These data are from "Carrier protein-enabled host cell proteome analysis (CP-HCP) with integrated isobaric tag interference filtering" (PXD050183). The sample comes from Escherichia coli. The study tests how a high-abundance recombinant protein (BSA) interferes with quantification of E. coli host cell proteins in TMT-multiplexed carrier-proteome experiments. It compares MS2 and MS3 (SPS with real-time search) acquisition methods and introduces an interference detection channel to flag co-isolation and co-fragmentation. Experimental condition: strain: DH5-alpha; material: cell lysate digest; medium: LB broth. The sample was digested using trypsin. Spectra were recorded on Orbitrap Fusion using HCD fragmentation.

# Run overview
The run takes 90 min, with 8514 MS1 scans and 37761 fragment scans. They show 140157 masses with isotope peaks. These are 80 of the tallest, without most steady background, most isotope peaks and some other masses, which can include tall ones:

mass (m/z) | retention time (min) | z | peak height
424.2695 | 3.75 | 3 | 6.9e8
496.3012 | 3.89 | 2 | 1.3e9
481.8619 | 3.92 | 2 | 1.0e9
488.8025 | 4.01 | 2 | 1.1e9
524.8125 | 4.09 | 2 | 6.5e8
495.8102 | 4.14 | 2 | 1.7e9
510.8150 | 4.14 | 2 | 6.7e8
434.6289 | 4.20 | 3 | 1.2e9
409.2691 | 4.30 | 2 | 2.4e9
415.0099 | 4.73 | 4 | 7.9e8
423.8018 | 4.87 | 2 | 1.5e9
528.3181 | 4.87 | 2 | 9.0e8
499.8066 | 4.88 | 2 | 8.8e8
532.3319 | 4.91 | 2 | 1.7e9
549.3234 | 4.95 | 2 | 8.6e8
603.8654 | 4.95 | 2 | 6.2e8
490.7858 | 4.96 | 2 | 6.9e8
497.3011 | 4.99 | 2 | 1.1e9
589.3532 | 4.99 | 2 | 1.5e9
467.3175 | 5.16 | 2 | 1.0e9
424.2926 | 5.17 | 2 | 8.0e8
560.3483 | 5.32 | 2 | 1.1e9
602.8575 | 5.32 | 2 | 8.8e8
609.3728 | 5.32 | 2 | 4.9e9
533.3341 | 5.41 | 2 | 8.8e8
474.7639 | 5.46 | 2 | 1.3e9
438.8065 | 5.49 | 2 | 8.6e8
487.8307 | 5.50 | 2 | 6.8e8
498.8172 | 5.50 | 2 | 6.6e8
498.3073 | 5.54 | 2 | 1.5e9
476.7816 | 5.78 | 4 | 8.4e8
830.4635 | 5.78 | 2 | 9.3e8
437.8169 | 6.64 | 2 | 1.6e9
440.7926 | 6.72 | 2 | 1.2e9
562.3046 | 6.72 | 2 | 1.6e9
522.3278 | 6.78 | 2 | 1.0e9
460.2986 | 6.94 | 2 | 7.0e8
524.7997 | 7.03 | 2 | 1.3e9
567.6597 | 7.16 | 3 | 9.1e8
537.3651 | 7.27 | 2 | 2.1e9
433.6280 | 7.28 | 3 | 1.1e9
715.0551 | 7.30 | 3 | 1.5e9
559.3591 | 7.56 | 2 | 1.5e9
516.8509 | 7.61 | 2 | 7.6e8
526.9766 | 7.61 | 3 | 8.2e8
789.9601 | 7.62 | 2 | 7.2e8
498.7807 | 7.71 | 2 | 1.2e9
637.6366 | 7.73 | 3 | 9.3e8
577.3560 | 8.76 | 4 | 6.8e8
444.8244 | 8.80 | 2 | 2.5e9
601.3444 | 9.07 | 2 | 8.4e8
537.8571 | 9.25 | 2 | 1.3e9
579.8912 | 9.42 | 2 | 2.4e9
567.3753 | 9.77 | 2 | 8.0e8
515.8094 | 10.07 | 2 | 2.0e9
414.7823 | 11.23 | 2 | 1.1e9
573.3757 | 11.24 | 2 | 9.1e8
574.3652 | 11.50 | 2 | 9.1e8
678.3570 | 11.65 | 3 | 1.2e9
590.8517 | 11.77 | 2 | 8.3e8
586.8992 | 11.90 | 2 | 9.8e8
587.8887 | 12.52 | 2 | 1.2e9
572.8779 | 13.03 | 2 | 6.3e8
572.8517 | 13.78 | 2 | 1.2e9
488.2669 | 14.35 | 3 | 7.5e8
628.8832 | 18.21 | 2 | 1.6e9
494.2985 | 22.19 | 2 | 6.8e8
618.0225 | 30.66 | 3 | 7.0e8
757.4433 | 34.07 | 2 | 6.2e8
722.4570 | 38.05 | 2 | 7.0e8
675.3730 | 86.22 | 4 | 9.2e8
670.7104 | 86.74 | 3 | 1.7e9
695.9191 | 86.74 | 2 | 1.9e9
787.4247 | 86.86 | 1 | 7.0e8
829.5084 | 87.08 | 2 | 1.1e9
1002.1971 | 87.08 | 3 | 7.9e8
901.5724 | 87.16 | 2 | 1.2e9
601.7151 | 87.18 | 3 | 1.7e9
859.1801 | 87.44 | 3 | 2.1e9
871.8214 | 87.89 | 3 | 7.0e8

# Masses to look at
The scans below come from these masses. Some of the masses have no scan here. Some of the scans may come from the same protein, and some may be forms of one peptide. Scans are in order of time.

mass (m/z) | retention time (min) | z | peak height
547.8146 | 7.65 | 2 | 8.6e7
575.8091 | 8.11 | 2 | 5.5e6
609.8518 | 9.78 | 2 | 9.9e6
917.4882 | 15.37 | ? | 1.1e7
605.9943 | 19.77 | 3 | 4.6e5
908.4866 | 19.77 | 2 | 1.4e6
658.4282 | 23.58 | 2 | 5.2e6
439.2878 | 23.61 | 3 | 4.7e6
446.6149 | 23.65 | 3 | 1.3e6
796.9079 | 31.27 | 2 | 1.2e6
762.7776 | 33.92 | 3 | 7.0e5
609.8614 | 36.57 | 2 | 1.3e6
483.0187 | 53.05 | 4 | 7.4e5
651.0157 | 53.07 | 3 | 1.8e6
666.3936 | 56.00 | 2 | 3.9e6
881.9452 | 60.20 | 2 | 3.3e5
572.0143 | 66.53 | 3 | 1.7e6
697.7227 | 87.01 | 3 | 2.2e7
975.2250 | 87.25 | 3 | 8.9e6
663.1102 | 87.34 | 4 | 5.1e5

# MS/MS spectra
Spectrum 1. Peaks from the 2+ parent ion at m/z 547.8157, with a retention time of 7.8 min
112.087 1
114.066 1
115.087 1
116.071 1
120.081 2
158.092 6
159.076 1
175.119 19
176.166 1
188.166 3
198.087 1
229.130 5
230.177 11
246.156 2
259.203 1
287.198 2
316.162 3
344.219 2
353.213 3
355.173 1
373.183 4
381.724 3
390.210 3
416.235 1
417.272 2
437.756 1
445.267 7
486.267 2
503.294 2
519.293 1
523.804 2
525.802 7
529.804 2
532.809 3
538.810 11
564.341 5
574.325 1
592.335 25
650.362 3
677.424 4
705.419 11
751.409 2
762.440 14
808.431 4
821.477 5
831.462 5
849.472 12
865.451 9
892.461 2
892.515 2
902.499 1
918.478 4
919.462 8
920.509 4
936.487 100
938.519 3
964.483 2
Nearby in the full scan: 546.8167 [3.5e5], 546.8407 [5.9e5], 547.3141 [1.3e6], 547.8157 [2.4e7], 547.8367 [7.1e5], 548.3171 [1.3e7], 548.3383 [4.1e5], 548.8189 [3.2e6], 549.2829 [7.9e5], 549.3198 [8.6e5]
Interpreted peaks: 175.119 -> y1+ | 246.156 -> y2+ | 390.210 -> y4+ | 503.294 -> y5+ | 650.362 -> y6+ | 751.409 -> y7+ | 808.431 -> y8+ | 344.219 -> b2+ | 445.267 -> b3+ | 592.335 -> b4+ | 705.419 -> b5+ | 762.440 -> b6+ | 849.472 -> b7+ | 920.509 -> b8+ | 158.092 -> y1-NH3+ | 229.130 -> y2-NH3+ | 316.162 -> y3-NH3+ | 373.183 -> y4-NH3+ | 486.267 -> y5-NH3+ | 574.325 -> b4-H2O+ | 831.462 -> b7-H2O+ | 902.499 -> b8-H2O+ | 417.272 -> a3+ | 677.424 -> a5+ | 821.477 -> a7+ | 892.515 -> a8+ | 538.810 -> precursor-H2O++ | 159.076 -> internal GT | 112.087 -> Imm-R-NH3 | 120.081 -> Imm-F
Peptide call: (+229.16)-GGTFLGSAR, probability 99%
Source protein: ATP-dependent 6-phosphofructokinase isozyme 1 (pfkA, P0A797)

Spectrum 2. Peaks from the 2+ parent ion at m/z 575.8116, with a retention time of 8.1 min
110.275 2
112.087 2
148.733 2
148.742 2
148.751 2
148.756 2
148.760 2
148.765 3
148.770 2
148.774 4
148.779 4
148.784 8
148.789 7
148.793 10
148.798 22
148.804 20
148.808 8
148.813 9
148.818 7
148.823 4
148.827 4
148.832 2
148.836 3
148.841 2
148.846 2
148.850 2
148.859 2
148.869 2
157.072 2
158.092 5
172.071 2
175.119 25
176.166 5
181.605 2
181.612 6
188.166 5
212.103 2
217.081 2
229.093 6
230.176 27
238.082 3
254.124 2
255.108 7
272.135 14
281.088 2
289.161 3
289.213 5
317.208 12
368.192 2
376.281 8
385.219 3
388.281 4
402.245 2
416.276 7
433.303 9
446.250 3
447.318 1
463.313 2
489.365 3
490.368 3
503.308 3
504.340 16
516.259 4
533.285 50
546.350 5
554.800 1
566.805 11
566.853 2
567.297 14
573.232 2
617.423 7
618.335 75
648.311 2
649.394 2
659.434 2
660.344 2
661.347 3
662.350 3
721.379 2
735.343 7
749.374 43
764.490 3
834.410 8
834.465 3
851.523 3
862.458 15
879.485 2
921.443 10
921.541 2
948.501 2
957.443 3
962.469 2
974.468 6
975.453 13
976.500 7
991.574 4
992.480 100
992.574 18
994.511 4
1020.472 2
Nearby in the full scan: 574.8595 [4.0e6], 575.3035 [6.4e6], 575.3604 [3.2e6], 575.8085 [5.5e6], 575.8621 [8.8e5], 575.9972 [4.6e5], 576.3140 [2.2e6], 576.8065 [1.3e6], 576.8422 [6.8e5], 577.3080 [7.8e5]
Interpreted peaks: 175.119 -> y1+ | 289.161 -> y2+ | 402.245 -> y3+ | 533.285 -> y4+ | 648.311 -> y5+ | 735.343 -> y6+ | 834.410 -> y7+ | 317.208 -> b1+ | 416.276 -> b2+ | 503.308 -> b3+ | 618.335 -> b4+ | 749.374 -> b5+ | 862.458 -> b6+ | 976.500 -> b7+ | 158.092 -> y1-NH3+ | 272.135 -> y2-NH3+ | 385.219 -> y3-NH3+ | 516.259 -> y4-NH3+ | 388.281 -> a2+ | 721.379 -> a5+ | 834.465 -> a6+ | 948.501 -> a7+ | 566.805 -> precursor-H2O++ | 567.297 -> precursor-NH3++ | 112.087 -> Imm-R-NH3
Peptide call: (+229.16)-SVSDMINR, probability 99%
Source protein: ATP-dependent 6-phosphofructokinase isozyme 1 (pfkA, P0A797)

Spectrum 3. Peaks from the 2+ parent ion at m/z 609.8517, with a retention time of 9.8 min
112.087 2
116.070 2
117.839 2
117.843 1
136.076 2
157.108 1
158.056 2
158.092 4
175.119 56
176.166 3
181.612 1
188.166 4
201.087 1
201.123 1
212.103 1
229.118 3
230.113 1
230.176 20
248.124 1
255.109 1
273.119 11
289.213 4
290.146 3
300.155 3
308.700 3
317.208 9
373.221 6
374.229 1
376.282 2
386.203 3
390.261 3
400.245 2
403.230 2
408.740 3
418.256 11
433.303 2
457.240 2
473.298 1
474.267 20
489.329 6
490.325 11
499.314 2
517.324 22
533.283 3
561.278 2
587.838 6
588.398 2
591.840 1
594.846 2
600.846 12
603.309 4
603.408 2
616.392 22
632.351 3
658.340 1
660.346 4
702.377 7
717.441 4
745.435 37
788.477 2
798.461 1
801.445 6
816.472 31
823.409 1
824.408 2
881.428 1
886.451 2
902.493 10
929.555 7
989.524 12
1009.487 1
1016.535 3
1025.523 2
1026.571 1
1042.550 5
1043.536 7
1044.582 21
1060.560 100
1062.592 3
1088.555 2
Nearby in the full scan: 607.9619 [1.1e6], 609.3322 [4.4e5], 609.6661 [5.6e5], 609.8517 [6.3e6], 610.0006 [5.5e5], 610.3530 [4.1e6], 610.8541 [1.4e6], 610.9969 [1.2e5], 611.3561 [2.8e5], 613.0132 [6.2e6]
Interpreted peaks: 175.119 -> y1+ | 290.146 -> y2+ | 403.230 -> y3+ | 474.267 -> y4+ | 603.309 -> y5+ | 702.377 -> y6+ | 801.445 -> y7+ | 902.493 -> y8+ | 317.208 -> b1+ | 418.256 -> b2+ | 517.324 -> b3+ | 616.392 -> b4+ | 745.435 -> b5+ | 816.472 -> b6+ | 929.555 -> b7+ | 1044.582 -> b8+ | 157.108 -> y1-H2O+ | 158.092 -> y1-NH3+ | 273.119 -> y2-NH3+ | 386.203 -> y3-NH3+ | 457.240 -> y4-NH3+ | 400.245 -> b2-H2O+ | 499.314 -> b3-H2O+ | 798.461 -> b6-H2O+ | 1026.571 -> b8-H2O+ | 390.261 -> a2+ | 489.329 -> a3+ | 717.441 -> a5+ | 788.477 -> a6+ | 600.846 -> precursor-H2O++ | 201.087 -> internal EA | 201.123 -> internal TV | 229.118 -> internal VE | 300.155 -> internal VEA | 112.087 -> Imm-R-NH3
Peptide call: (+229.16)-STVVEAIDR, probability 99%
Source protein: ATP-dependent 6-phosphofructokinase isozyme 1 (pfkA, P0A797)

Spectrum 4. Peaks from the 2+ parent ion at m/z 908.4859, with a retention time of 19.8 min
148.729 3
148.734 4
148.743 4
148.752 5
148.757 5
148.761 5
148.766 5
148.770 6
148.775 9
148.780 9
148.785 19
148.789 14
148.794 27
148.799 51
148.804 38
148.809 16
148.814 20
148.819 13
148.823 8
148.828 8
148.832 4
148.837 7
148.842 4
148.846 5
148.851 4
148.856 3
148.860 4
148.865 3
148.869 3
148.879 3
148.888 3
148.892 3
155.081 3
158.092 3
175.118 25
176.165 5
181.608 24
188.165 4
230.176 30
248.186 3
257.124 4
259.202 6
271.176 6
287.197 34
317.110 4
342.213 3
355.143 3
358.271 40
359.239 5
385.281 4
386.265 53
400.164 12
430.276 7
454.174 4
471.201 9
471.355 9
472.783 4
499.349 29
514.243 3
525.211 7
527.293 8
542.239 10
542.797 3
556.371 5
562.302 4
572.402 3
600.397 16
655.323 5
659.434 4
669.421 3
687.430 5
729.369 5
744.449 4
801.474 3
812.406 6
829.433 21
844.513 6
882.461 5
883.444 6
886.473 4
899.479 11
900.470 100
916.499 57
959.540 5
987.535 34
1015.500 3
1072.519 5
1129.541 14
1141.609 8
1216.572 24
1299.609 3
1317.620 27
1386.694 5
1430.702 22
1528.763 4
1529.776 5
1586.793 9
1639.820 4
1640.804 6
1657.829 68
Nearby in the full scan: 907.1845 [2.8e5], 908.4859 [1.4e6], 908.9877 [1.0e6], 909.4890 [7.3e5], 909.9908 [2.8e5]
Interpreted peaks: 175.118 -> y1+ | 359.239 -> y3+ | 430.276 -> y4+ | 829.433 -> y8+ | 900.470 -> y9+ | 1015.500 -> y10+ | 1072.519 -> y11+ | 1129.541 -> y12+ | 1216.572 -> y13+ | 1317.620 -> y14+ | 1430.702 -> y15+ | 1529.776 -> y16+ | 287.197 -> b1+ | 386.265 -> b2+ | 499.349 -> b3+ | 600.397 -> b4+ | 687.430 -> b5+ | 744.449 -> b6+ | 801.474 -> b7+ | 916.499 -> b8+ | 987.535 -> b9+ | 1141.609 -> b11+ | 1386.694 -> b13+ | 1528.763 -> b15+ | 158.092 -> y1-NH3+ | 271.176 -> y2-NH3+ | 342.213 -> y3-NH3+ | 527.293 -> y5-NH3+ | 812.406 -> y8-NH3+ | 883.444 -> y9-NH3+ | 1299.609 -> y14-H2O+ | 669.421 -> b5-H2O+ | 358.271 -> a2+ | 471.355 -> a3+ | 659.434 -> a5+ | 959.540 -> a9+ | 899.479 -> precursor-H2O++ | 155.081 -> internal PG | 257.124 -> internal NAA | 317.110 -> internal SGGD | 400.164 -> internal PGMN | 471.201 -> internal PGMNA | 542.239 -> internal PGMNAA
Peptide call: (+229.16)-GVLTSGGDAPGMNAAIR, probability 99%
Source protein: ATP-dependent 6-phosphofructokinase isozyme 1 (pfkA, P0A797)

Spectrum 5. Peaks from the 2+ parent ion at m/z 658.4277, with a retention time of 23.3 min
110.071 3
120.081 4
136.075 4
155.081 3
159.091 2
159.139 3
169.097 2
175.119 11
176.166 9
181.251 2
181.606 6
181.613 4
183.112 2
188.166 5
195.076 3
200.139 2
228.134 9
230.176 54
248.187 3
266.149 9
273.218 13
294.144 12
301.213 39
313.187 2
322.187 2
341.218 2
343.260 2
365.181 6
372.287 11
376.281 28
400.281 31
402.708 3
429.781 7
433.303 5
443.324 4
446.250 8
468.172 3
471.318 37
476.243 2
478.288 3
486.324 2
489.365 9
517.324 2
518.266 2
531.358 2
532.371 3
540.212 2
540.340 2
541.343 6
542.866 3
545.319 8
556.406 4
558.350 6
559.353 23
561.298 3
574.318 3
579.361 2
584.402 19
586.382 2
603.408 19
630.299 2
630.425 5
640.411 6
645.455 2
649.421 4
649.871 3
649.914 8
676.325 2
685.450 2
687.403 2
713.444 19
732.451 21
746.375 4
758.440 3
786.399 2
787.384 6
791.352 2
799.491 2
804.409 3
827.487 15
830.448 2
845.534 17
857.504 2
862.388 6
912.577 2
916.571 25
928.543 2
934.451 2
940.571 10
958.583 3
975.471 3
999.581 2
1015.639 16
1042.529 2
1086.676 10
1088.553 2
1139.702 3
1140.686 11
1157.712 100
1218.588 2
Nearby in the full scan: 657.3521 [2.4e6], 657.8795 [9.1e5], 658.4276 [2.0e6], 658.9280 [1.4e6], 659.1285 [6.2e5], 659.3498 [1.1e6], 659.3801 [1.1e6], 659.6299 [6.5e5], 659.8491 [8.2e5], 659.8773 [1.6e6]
Interpreted peaks: 376.281 -> y1+ | 489.365 -> y2+ | 603.408 -> y3+ | 732.451 -> y4+ | 845.534 -> y5+ | 916.571 -> y6+ | 1015.639 -> y7+ | 301.213 -> b1+ | 400.281 -> b2+ | 471.318 -> b3+ | 584.402 -> b4+ | 713.444 -> b5+ | 827.487 -> b6+ | 940.571 -> b7+ | 586.382 -> y3-NH3+ | 273.218 -> a1+ | 372.287 -> a2+ | 443.324 -> a3+ | 556.406 -> a4+ | 685.450 -> a5+ | 799.491 -> a6+ | 912.577 -> a7+ | 649.421 -> precursor-H2O++ | 649.914 -> precursor-NH3++ | 200.139 -> internal NL-CO | 228.134 -> internal NL
Peptide call: (+229.16)-AVAIENLK(+229.16), probability 99%
Source protein: ATP-dependent 6-phosphofructokinase isozyme 1 (pfkA, P0A797)

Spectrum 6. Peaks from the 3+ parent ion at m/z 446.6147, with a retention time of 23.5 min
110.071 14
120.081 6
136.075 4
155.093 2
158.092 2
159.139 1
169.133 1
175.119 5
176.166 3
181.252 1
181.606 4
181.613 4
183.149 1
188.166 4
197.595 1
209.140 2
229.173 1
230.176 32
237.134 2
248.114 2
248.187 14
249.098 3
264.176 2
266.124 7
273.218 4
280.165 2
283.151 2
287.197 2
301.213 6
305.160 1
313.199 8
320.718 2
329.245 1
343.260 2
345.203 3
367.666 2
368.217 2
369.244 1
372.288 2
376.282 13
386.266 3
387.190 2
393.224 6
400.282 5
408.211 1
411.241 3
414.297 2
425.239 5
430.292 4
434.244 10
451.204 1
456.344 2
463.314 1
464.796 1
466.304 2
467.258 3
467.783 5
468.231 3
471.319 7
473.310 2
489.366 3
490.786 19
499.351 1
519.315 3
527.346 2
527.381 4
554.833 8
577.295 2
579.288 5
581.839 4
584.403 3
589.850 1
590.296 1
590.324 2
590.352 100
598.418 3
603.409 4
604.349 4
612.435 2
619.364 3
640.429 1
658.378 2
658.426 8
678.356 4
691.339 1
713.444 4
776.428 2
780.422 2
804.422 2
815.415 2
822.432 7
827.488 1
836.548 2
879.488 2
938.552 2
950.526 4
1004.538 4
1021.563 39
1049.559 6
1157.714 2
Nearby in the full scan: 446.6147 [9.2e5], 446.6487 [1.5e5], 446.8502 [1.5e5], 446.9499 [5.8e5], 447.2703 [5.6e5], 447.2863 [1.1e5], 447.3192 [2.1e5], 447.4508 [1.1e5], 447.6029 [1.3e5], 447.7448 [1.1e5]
Interpreted peaks: 376.282 -> y1+ | 489.366 -> y2+ | 603.409 -> y3+ | 938.552 -> y6+ | 519.315 -> y7++ | 301.213 -> b1+ | 400.282 -> b2+ | 471.319 -> b3+ | 584.403 -> b4+ | 273.218 -> a1+ | 372.288 -> a2+
Peptide call: (+229.16)-AVAIENLK(+229.16) with a sodium ion in place of a proton (+21.982 Da); the site is not settled, probability 40% or anything else, probability 60%
Source protein: ATP-dependent 6-phosphofructokinase isozyme 1 (pfkA, P0A797), if the peptide is right

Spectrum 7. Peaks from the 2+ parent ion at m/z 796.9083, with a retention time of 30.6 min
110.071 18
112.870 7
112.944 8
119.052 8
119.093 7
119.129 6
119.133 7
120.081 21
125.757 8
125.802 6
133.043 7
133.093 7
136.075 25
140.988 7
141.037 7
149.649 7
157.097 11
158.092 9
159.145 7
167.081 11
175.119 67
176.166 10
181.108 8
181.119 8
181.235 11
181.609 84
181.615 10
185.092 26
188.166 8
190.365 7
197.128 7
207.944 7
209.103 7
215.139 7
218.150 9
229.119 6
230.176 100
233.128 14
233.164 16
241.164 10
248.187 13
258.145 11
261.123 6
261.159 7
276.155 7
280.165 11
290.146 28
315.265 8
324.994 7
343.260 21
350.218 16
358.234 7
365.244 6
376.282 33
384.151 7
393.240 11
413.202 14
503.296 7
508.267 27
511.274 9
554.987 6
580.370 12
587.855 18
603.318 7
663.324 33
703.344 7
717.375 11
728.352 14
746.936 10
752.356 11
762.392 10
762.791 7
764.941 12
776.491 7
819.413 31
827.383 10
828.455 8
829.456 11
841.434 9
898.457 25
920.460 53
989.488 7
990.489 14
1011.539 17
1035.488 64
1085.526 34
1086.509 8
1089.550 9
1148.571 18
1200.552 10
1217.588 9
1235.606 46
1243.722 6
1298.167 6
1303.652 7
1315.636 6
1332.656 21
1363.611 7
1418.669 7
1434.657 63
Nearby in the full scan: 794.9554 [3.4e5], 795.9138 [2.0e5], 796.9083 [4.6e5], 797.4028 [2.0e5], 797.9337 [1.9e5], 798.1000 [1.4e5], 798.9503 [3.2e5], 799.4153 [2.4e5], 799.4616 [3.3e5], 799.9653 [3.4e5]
Interpreted peaks: 175.119 -> y1+ | 290.146 -> y2+ | 752.356 -> y6+ | 1085.526 -> y9+ | 1200.552 -> y10+ | 393.240 -> b1+ | 508.267 -> b2+ | 728.352 -> b4+ | 841.434 -> b5+ | 898.457 -> b6+ | 1011.539 -> b7+ | 1303.652 -> b9+ | 1418.669 -> b10+ | 158.092 -> y1-NH3+ | 365.244 -> a1+ | 136.075 -> Imm-Y
Peptide call: (+229.16)-YDGYLGLYEDR, probability 90%
Source protein: ATP-dependent 6-phosphofructokinase isozyme 1 (pfkA, P0A797)

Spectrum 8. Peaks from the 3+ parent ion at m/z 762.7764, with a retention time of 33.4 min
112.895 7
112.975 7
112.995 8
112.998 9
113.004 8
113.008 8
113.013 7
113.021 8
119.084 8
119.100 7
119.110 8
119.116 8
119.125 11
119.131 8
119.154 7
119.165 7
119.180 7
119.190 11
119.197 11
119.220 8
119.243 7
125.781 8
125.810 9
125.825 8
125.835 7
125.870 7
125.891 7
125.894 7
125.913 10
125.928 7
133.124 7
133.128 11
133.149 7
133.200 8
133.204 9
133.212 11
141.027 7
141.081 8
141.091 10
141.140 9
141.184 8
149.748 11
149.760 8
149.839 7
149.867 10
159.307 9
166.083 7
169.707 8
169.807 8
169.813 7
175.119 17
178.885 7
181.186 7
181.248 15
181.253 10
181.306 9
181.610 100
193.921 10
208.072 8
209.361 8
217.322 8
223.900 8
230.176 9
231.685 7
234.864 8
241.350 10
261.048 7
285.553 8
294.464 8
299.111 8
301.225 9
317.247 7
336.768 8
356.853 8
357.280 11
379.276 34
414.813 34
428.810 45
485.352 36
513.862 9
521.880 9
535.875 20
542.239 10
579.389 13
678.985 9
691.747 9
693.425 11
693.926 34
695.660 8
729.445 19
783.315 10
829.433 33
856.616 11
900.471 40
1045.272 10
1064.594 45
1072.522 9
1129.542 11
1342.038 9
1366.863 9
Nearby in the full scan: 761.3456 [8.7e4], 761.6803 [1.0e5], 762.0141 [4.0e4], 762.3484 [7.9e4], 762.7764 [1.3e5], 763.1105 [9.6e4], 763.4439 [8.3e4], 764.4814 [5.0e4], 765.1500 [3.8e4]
Compared with scan 4, this peptide measures about 470.35 Da heavier. Recurring here: that scan's y1+, y8+, y9+, y11+ and y12+. Shifted by that mass: scan 4's b2+ to 856.616 (b4+ here).
Interpreted peaks: 175.119 -> y1+ | 829.433 -> y8+ | 900.471 -> y9+ | 1072.522 -> y11+ | 1129.542 -> y12+ | 379.276 -> b3++ | 856.616 -> b4+ | 428.810 -> b4++ | 485.352 -> b5++ | 535.875 -> b6++ | 579.389 -> b7++ | 693.926 -> b10++ | 729.445 -> b11++ | 542.239 -> internal PGMNAA
Peptide call: (+229.16)-K(+229.16)IGVLTSGGDAPGMNAAIR, probability 99%
Source protein: ATP-dependent 6-phosphofructokinase isozyme 1 (pfkA, P0A797)

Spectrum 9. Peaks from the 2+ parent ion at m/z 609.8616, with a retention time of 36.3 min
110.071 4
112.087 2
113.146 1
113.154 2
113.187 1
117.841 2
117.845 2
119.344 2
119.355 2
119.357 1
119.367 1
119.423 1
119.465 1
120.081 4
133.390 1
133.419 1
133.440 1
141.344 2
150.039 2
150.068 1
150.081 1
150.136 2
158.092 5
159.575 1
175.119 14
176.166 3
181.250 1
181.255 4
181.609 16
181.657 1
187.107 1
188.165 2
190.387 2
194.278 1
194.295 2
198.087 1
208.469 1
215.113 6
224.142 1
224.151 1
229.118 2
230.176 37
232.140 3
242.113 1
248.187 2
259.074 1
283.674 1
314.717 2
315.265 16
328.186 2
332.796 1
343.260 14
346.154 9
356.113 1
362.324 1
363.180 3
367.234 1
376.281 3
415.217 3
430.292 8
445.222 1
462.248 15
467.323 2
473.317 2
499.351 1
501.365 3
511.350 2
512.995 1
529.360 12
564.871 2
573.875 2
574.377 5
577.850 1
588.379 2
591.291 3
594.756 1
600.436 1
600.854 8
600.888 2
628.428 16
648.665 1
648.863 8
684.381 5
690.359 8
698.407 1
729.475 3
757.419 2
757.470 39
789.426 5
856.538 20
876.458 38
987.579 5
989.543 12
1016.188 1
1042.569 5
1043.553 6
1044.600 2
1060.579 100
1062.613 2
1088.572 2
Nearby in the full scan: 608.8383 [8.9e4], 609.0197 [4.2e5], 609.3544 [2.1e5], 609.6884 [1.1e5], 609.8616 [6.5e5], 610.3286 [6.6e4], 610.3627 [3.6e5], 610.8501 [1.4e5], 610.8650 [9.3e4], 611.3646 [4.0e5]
Interpreted peaks: 175.119 -> y1+ | 232.140 -> y2+ | 363.180 -> y3+ | 462.248 -> y4+ | 591.291 -> y5+ | 690.359 -> y6+ | 789.426 -> y7+ | 876.458 -> y8+ | 343.260 -> b1+ | 430.292 -> b2+ | 529.360 -> b3+ | 628.428 -> b4+ | 757.470 -> b5+ | 856.538 -> b6+ | 987.579 -> b7+ | 1044.600 -> b8+ | 158.092 -> y1-NH3+ | 215.113 -> y2-NH3+ | 346.154 -> y3-NH3+ | 445.222 -> y4-NH3+ | 511.350 -> b3-H2O+ | 315.265 -> a1+ | 501.365 -> a3+ | 729.475 -> a5+ | 600.854 -> precursor-H2O++ | 187.107 -> internal SV | 229.118 -> internal VE | 328.186 -> internal VVE | 415.217 -> internal SVVE | 112.087 -> Imm-R-NH3
Peptide call: (+229.16)-ISVVEVMGR, probability 99%
Source protein: ATP-dependent 6-phosphofructokinase isozyme 1 (pfkA, P0A797)

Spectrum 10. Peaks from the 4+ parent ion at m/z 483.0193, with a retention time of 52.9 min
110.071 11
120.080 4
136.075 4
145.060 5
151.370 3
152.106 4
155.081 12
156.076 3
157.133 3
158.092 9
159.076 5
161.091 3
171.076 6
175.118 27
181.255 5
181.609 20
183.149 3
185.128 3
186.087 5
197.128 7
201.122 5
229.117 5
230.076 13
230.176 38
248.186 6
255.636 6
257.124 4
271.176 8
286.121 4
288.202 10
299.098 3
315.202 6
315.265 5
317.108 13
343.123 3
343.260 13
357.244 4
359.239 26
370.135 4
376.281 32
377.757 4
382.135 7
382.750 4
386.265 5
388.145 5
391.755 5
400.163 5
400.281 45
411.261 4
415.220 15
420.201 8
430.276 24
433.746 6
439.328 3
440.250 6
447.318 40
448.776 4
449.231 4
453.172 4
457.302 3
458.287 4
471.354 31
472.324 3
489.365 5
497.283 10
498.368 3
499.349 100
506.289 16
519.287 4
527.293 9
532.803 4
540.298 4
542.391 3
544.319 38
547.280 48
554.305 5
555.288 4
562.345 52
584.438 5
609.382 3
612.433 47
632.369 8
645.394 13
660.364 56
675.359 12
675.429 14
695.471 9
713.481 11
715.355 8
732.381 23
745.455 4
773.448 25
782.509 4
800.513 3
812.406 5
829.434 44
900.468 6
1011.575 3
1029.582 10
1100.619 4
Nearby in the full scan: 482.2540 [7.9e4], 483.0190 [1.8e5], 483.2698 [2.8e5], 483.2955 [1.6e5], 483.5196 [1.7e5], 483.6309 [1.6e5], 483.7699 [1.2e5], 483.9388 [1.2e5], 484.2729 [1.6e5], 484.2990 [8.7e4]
Relative to scan 4, the neutral mass is about 113.09 Da heavier. The peaks in common include that scan's y1+, y3+, y4+, y8+ and y9+. Shifted by that mass: scan 4's b1+ to 400.281 (b2+ here), b2+ to 499.349 (b3+ here), b3+ to 612.433 (b4+ here), b4+ to 713.481 (b5+ here), b5+ to 800.513 (b6+ here).
Interpreted peaks: 175.118 -> y1+ | 288.202 -> y2+ | 359.239 -> y3+ | 430.276 -> y4+ | 544.319 -> y5+ | 675.359 -> y6+ | 732.381 -> y7+ | 829.434 -> y8+ | 415.220 -> y8++ | 900.468 -> y9+ | 343.260 -> b1+ | 400.281 -> b2+ | 499.349 -> b3+ | 612.433 -> b4+ | 713.481 -> b5+ | 800.513 -> b6+ | 1029.582 -> b9+ | 1100.619 -> b10+ | 158.092 -> y1-NH3+ | 271.176 -> y2-NH3+ | 527.293 -> y5-NH3+ | 715.355 -> y7-NH3+ | 812.406 -> y8-NH3+ | 695.471 -> b5-H2O+ | 782.509 -> b6-H2O+ | 1011.575 -> b9-H2O+ | 315.265 -> a1+ | 471.354 -> a3+ | 145.060 -> internal SG | 155.081 -> internal PG | 157.133 -> internal AI-CO | 185.128 -> internal AI | 186.087 -> internal NA | 230.076 -> internal GGD | 257.124 -> internal NAA | 286.121 -> internal PGM | 317.108 -> internal SGGD | 400.163 -> internal PGMN
Peptide call: (+229.16)-IGVLTSGGDAPGMNAAIR, probability 99%
Source protein: ATP-dependent 6-phosphofructokinase isozyme 1 (pfkA, P0A797)

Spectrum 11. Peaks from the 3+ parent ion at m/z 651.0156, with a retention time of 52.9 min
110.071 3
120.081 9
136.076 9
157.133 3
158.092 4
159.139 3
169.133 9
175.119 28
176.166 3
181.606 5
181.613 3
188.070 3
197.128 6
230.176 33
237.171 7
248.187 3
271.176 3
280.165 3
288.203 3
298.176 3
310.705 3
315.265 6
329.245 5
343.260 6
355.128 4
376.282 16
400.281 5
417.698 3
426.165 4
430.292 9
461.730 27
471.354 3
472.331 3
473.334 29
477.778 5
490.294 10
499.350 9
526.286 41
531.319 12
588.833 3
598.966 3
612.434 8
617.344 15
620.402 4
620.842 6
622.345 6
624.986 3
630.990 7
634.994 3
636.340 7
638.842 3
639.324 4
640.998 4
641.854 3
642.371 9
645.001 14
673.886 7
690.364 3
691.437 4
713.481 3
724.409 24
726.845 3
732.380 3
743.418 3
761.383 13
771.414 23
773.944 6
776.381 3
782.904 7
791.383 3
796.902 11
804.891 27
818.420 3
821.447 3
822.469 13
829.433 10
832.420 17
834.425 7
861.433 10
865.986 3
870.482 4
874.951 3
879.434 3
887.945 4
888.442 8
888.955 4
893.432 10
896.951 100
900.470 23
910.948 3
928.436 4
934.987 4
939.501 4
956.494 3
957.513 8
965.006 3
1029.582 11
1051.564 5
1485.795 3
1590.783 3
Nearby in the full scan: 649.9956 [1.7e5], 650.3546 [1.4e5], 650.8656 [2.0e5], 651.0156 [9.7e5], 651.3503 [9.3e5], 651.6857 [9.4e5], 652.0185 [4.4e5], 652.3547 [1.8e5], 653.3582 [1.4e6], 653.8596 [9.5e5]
Relative to scan 10, the neutral mass is about 21.98 Da heavier. Recurring here: scan 10's b3+, b4+, b5+, y1+, y2+, y7+, y8+ and y9+. Moved by the same mass: scan 10's b9+ to 1051.564.
Interpreted peaks: 175.119 -> y1+ | 288.203 -> y2+ | 732.380 -> y7+ | 829.433 -> y8+ | 900.470 -> y9+ | 726.845 -> y15++ | 776.381 -> y16++ | 804.891 -> y17++ | 343.260 -> b1+ | 400.281 -> b2+ | 499.350 -> b3+ | 612.434 -> b4+ | 713.481 -> b5+ | 1051.564 -> b9+ | 158.092 -> y1-NH3+ | 271.176 -> y2-NH3+ | 1590.783 -> y17-H2O+ | 315.265 -> a1+ | 471.354 -> a3+ | 645.001 -> precursor-H2O+++
Peptide call: (+229.16)-IGVLTSGGDAPGMNAAIR + a sodium ion in place of a proton (+21.982 Da) (site open), probability 90%
Source protein: ATP-dependent 6-phosphofructokinase isozyme 1 (pfkA, P0A797)

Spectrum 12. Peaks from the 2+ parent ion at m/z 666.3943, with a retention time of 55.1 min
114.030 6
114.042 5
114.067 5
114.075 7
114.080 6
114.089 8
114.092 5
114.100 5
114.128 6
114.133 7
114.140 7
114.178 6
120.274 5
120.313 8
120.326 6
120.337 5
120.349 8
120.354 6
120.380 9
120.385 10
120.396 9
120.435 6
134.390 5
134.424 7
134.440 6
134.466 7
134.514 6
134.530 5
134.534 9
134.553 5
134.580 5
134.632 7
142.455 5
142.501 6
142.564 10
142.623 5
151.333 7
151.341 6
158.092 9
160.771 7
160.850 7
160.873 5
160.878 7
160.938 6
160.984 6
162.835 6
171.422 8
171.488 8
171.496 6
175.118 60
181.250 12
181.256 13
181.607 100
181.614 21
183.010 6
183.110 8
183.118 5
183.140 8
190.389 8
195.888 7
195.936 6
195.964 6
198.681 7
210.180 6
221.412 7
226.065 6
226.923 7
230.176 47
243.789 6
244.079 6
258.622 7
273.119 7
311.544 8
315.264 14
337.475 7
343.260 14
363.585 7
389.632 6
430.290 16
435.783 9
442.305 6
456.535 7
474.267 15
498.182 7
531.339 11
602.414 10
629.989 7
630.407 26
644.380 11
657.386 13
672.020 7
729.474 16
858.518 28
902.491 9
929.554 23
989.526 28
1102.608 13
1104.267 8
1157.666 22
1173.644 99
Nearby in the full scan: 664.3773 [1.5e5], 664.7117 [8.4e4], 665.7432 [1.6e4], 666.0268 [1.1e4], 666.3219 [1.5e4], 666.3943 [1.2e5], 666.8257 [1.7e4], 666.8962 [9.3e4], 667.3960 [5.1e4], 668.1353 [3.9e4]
Relative to scan 3, this peptide measures about 113.09 Da heavier. Shared peaks include scan 3's y1+, y4+ and y8+. Moved by the same mass: scan 3's b1+ to 430.290 (b2+ here), b2+ to 531.339 (b3+ here), b3+ to 630.407 (b4+ here), b4+ to 729.474 (b5+ here), b5+ to 858.518 (b6+ here).
Interpreted peaks: 175.118 -> y1+ | 474.267 -> y4+ | 902.491 -> y8+ | 989.526 -> y9+ | 343.260 -> b1+ | 430.290 -> b2+ | 531.339 -> b3+ | 630.407 -> b4+ | 729.474 -> b5+ | 858.518 -> b6+ | 929.554 -> b7+ | 1157.666 -> b9+ | 158.092 -> y1-NH3+ | 273.119 -> y2-NH3+ | 315.264 -> a1+ | 602.414 -> a4+ | 657.386 -> precursor-H2O++
Peptide call: (+229.16)-LSTVVEAIDR, probability 99%
Source protein: ATP-dependent 6-phosphofructokinase isozyme 1 (pfkA, P0A797)

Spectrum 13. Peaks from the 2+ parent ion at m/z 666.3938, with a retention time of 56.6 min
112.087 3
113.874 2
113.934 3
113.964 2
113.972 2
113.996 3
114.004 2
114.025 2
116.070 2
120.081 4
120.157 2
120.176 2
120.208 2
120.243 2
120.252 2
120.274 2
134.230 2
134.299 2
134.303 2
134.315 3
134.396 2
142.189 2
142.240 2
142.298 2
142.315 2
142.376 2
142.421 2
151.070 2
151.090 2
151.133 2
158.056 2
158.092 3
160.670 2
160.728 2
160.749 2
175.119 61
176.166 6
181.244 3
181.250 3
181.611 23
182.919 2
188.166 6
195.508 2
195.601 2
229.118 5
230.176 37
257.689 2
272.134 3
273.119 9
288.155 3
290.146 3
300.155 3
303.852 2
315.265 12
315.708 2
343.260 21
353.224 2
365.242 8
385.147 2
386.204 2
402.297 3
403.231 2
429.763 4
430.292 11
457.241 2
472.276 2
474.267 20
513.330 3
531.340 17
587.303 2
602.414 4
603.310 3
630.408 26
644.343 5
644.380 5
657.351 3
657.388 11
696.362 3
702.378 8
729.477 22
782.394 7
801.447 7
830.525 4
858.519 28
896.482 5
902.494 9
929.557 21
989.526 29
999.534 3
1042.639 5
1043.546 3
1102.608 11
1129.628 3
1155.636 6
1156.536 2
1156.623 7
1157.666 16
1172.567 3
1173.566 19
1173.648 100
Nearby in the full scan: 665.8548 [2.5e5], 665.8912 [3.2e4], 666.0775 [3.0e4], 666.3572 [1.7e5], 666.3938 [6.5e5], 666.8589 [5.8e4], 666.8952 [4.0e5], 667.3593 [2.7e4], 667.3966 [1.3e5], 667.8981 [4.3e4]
Same precursor as scan 12, but 2 min later. Recurring here: scan 12's b5+, b6+, b7+, b9+, y1+, y4+, y8+ and y9+.
Interpreted peaks: 175.119 -> y1+ | 290.146 -> y2+ | 403.231 -> y3+ | 474.267 -> y4+ | 603.310 -> y5+ | 702.378 -> y6+ | 801.447 -> y7+ | 902.494 -> y8+ | 989.526 -> y9+ | 343.260 -> b1+ | 430.292 -> b2+ | 531.340 -> b3+ | 630.408 -> b4+ | 729.477 -> b5+ | 858.519 -> b6+ | 929.557 -> b7+ | 1042.639 -> b8+ | 1157.666 -> b9+ | 158.092 -> y1-NH3+ | 272.134 -> y2-H2O+ | 273.119 -> y2-NH3+ | 386.204 -> y3-NH3+ | 457.241 -> y4-NH3+ | 513.330 -> b3-H2O+ | 315.265 -> a1+ | 402.297 -> a2+ | 830.525 -> a6+ | 657.388 -> precursor-H2O++ | 229.118 -> internal VE | 288.155 -> internal STV | 300.155 -> internal VEA | 112.087 -> Imm-R-NH3
Peptide call: (+229.16)-LSTVVEAIDR, probability 99%
Source protein: ATP-dependent 6-phosphofructokinase isozyme 1 (pfkA, P0A797)

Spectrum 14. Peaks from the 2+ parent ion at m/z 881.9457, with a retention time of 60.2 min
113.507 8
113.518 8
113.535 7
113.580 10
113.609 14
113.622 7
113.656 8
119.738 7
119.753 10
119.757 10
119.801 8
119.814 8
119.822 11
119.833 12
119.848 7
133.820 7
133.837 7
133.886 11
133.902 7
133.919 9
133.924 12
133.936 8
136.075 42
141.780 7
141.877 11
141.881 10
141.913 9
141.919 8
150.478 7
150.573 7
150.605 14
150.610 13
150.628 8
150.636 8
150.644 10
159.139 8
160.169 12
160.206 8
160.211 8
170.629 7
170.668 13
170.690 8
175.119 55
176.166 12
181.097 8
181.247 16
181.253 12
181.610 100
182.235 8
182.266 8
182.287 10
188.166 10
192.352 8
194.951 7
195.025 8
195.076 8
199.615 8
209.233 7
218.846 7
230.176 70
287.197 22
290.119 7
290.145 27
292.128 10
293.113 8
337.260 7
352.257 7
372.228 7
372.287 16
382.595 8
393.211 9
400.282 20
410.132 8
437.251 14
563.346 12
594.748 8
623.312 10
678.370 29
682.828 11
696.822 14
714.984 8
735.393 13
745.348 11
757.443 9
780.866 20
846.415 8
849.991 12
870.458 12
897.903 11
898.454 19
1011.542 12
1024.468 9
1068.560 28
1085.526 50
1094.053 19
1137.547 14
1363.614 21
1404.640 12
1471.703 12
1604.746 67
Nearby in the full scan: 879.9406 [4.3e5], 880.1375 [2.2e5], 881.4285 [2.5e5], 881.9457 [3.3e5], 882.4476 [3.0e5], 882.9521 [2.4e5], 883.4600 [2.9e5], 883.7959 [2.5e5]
Against scan 7, this peptide measures about 170.07 Da heavier. Recurring here: that scan's y1+, y2+ and y9+.
Interpreted peaks: 175.119 -> y1+ | 290.145 -> y2+ | 1085.526 -> y9+ | 1363.614 -> y11+ | 400.282 -> b2+ | 563.346 -> b3+ | 678.370 -> b4+ | 735.393 -> b5+ | 898.454 -> b6+ | 1011.542 -> b7+ | 1068.560 -> b8+ | 372.287 -> a2+ | 870.458 -> a6+ | 136.075 -> Imm-Y
Peptide call: (+229.16)-GIYDGYLGLYEDR, probability 99%
Source protein: ATP-dependent 6-phosphofructokinase isozyme 1 (pfkA, P0A797)

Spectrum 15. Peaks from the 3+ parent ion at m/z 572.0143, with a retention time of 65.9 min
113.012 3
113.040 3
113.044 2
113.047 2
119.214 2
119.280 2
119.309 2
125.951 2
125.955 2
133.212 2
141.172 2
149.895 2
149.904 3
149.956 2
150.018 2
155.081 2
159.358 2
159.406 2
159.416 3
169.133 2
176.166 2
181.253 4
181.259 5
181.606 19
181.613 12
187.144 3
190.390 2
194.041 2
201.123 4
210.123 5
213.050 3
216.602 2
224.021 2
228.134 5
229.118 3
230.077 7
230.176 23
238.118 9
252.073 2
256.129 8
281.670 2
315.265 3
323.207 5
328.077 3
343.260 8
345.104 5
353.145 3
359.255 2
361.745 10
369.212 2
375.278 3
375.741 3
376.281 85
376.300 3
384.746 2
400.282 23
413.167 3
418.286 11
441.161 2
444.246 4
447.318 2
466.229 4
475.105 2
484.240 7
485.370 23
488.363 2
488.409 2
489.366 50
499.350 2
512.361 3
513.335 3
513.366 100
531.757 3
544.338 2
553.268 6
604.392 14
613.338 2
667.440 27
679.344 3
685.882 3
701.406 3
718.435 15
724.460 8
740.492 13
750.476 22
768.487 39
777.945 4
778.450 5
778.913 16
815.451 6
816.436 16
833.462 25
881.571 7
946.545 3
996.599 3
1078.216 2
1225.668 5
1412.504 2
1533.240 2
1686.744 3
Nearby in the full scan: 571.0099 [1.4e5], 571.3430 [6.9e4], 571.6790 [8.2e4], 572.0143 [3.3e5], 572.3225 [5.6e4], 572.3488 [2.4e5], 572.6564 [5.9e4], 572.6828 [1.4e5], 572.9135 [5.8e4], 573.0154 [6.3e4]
Interpreted peaks: 376.281 -> y1+ | 489.366 -> y2+ | 604.392 -> y3+ | 718.435 -> y4+ | 833.462 -> y5+ | 946.545 -> y6+ | 343.260 -> b1+ | 400.282 -> b2+ | 513.366 -> b3+ | 667.440 -> b5+ | 768.487 -> b6+ | 881.571 -> b7+ | 996.599 -> b8+ | 1225.668 -> b10+ | 359.255 -> y1-NH3+ | 701.406 -> y4-NH3+ | 815.451 -> y5-H2O+ | 816.436 -> y5-NH3+ | 750.476 -> b6-H2O+ | 315.265 -> a1+ | 485.370 -> a3+ | 740.492 -> a6+ | 155.081 -> internal PG | 230.077 -> internal DN | 238.118 -> internal PGT-H2O | 256.129 -> internal PGT | 345.104 -> internal DND
Peptide call: (+229.16)-IGLPGTIDNDIK(+229.16), probability 99%
Source protein: ATP-dependent 6-phosphofructokinase isozyme 1 (pfkA, P0A797)

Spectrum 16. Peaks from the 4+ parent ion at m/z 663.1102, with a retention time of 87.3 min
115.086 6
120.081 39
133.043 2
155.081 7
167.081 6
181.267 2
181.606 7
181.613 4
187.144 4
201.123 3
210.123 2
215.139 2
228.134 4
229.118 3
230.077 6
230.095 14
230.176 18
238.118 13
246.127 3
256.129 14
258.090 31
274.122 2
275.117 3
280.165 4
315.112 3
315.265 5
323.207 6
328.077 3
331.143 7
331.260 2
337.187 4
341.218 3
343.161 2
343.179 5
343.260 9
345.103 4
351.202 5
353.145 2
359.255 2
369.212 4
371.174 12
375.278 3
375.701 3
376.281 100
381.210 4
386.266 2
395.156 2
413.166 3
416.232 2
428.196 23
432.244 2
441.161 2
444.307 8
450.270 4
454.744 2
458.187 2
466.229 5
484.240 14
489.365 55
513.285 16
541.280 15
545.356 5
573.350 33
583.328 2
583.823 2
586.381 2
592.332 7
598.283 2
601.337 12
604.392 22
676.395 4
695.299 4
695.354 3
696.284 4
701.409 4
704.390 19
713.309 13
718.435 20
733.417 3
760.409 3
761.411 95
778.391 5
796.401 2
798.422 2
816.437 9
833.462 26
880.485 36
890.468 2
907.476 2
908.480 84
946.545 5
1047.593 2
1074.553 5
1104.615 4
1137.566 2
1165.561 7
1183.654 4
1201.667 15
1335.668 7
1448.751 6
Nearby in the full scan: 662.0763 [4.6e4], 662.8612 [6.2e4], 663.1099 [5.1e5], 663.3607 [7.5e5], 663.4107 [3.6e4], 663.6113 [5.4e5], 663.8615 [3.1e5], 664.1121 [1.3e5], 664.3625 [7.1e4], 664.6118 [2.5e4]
Against scan 15, the neutral mass is about 935.39 Da heavier. Recurring here: that scan's b1+, y1+, y2+, y3+, y4+, y5+ and y6+. Shifted by that mass: that scan's b2+ to 1335.668 (b10+ here), b3+ to 1448.751 (b11+ here).
Interpreted peaks: 376.281 -> y1+ | 489.365 -> y2+ | 604.392 -> y3+ | 718.435 -> y4+ | 833.462 -> y5+ | 946.545 -> y6+ | 1047.593 -> y7+ | 1104.615 -> y8+ | 1201.667 -> y9+ | 601.337 -> y9++ | 343.260 -> b1+ | 444.307 -> b2+ | 573.350 -> b3+ | 704.390 -> b4+ | 761.411 -> b5+ | 908.480 -> b6+ | 1165.561 -> b8+ | 1335.668 -> b10+ | 1448.751 -> b11+ | 359.255 -> y1-NH3+ | 586.381 -> y3-H2O+ | 701.409 -> y4-NH3+ | 351.202 -> y4-NH3++ | 816.437 -> y5-NH3+ | 1183.654 -> y9-H2O+ | 592.332 -> y9-H2O++ | 890.468 -> b6-H2O+ | 315.265 -> a1+ | 545.356 -> a3+ | 676.395 -> a4+ | 733.417 -> a5+ | 880.485 -> a6+ | 1137.566 -> a8+ | 155.081 -> internal PG | 187.144 -> internal TI-CO | 201.123 -> internal ID-CO | 215.139 -> internal TI | 229.118 -> internal ID | 230.077 -> internal DN | 230.095 -> internal PC(+57.02)-CO | 238.118 -> internal PGT-H2O | 246.127 -> internal C(+57.02)I-CO | 256.129 -> internal PGT | 258.090 -> internal PC(+57.02) | 274.122 -> internal C(+57.02)I | 331.143 -> internal C(+57.02)IG | 343.161 -> internal IDN | 345.103 -> internal DND | 369.212 -> internal LPGT | 371.174 -> internal PC(+57.02)I | 428.196 -> internal PC(+57.02)IG | 458.187 -> internal IDND | 484.240 -> internal PGTID | 541.280 -> internal PC(+57.02)IGL | 598.283 -> internal PGTIDN | 120.081 -> Imm-F | 133.043 -> Imm-C(cam)
Peptide call: (+229.16)-LTEMGFPC(+57.02)IGLPGTIDNDIK(+229.16), probability 99%
Source protein: ATP-dependent 6-phosphofructokinase isozyme 1 (pfkA, P0A797)

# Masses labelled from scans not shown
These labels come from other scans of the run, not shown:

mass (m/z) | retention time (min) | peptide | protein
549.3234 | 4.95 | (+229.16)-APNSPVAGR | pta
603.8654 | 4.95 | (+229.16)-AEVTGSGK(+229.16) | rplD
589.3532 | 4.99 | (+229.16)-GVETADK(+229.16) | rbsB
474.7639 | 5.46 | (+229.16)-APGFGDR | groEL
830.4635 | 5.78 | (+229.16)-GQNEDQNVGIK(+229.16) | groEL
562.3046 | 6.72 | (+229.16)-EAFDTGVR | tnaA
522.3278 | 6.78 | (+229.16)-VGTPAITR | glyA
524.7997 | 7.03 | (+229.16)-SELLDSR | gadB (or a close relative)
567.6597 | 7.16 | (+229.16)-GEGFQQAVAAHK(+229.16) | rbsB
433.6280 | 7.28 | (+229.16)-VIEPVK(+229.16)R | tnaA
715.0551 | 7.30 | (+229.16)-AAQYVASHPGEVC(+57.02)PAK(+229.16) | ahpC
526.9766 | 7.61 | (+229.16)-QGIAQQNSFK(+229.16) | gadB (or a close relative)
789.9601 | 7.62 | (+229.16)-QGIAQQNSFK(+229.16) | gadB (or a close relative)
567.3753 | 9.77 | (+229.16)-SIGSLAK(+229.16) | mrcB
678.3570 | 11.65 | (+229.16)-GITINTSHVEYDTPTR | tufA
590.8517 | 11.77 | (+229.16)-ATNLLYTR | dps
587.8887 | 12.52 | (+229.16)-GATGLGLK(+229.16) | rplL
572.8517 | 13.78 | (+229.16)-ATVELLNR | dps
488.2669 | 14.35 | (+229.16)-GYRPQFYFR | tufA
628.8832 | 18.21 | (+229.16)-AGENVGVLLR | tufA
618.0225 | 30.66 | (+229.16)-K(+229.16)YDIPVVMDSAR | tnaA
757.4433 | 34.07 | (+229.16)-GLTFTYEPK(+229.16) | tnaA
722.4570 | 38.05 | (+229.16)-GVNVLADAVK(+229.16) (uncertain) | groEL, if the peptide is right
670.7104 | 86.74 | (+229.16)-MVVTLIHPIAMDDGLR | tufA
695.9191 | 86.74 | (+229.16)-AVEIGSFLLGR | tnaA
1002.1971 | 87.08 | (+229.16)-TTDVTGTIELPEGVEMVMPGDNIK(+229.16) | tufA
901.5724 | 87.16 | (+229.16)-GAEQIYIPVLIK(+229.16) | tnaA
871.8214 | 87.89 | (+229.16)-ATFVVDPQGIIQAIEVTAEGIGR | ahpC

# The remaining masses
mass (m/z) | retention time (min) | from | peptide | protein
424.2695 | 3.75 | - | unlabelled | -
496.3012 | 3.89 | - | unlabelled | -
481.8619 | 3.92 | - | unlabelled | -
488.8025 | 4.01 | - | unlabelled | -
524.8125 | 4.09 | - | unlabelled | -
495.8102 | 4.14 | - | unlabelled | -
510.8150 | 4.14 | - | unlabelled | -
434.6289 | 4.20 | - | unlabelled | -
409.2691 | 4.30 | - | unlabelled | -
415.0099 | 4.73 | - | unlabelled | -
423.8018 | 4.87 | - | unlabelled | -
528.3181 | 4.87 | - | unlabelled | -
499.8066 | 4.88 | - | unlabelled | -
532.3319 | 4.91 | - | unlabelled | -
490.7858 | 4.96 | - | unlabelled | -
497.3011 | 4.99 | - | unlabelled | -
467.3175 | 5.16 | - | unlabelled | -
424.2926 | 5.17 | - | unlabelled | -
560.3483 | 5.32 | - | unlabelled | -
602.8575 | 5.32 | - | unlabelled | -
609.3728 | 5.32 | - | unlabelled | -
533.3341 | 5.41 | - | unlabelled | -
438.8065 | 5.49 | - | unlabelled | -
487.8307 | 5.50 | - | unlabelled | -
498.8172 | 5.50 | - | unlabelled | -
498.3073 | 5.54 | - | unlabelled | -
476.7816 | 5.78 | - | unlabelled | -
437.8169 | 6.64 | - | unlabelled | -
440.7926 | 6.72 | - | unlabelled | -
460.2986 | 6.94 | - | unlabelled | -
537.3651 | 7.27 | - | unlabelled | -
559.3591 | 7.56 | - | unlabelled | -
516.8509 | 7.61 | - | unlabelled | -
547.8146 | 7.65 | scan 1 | (+229.16)-GGTFLGSAR | pfkA
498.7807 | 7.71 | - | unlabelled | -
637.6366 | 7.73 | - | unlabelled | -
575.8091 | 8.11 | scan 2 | (+229.16)-SVSDMINR | pfkA
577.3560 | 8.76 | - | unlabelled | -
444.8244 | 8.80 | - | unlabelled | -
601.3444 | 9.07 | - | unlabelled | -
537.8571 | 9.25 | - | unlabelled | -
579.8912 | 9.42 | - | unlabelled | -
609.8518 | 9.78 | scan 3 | (+229.16)-STVVEAIDR | pfkA
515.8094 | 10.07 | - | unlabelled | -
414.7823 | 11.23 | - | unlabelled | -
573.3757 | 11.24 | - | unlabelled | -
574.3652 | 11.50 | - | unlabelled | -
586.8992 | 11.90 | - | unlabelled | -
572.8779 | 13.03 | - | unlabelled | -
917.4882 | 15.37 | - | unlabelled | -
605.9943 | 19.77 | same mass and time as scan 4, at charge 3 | (+229.16)-GVLTSGGDAPGMNAAIR | pfkA
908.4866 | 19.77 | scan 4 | (+229.16)-GVLTSGGDAPGMNAAIR | pfkA
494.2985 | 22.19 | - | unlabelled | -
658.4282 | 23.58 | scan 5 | (+229.16)-AVAIENLK(+229.16) | pfkA
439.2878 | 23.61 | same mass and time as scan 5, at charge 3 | (+229.16)-AVAIENLK(+229.16) | pfkA
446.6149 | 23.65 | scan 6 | (+229.16)-AVAIENLK(+229.16) plus a sodium ion in place of a proton (+21.982 Da), site not determined (only a guess) | pfkA, if the peptide is right
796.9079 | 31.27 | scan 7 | (+229.16)-YDGYLGLYEDR | pfkA
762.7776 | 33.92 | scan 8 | (+229.16)-K(+229.16)IGVLTSGGDAPGMNAAIR | pfkA
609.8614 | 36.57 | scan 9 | (+229.16)-ISVVEVMGR | pfkA
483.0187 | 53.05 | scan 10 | (+229.16)-IGVLTSGGDAPGMNAAIR | pfkA
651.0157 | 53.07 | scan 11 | (+229.16)-IGVLTSGGDAPGMNAAIR with a sodium ion in place of a proton (+21.982 Da) (unlocalised) | pfkA
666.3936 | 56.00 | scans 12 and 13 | (+229.16)-LSTVVEAIDR | pfkA
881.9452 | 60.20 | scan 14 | (+229.16)-GIYDGYLGLYEDR | pfkA
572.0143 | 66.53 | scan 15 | (+229.16)-IGLPGTIDNDIK(+229.16) | pfkA
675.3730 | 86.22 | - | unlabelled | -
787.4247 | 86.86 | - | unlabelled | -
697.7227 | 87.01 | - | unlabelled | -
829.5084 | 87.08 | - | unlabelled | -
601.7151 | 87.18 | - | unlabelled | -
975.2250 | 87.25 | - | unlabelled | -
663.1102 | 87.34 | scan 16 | (+229.16)-LTEMGFPC(+57.02)IGLPGTIDNDIK(+229.16) | pfkA
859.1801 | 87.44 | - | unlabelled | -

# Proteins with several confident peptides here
- Scans 1, 2, 3, 4, 5, 7, 8, 9, 10, 11, 12, 13, 14, 15 and 16: 13 peptides of ATP-dependent 6-phosphofructokinase isozyme 1 (pfkA, P0A797). These scans cover residues 4-22, 37-49, 57-73, 84-91, 113-132, 144-153 and 164-172 of its 320 residues. Scan 6 may belong here too.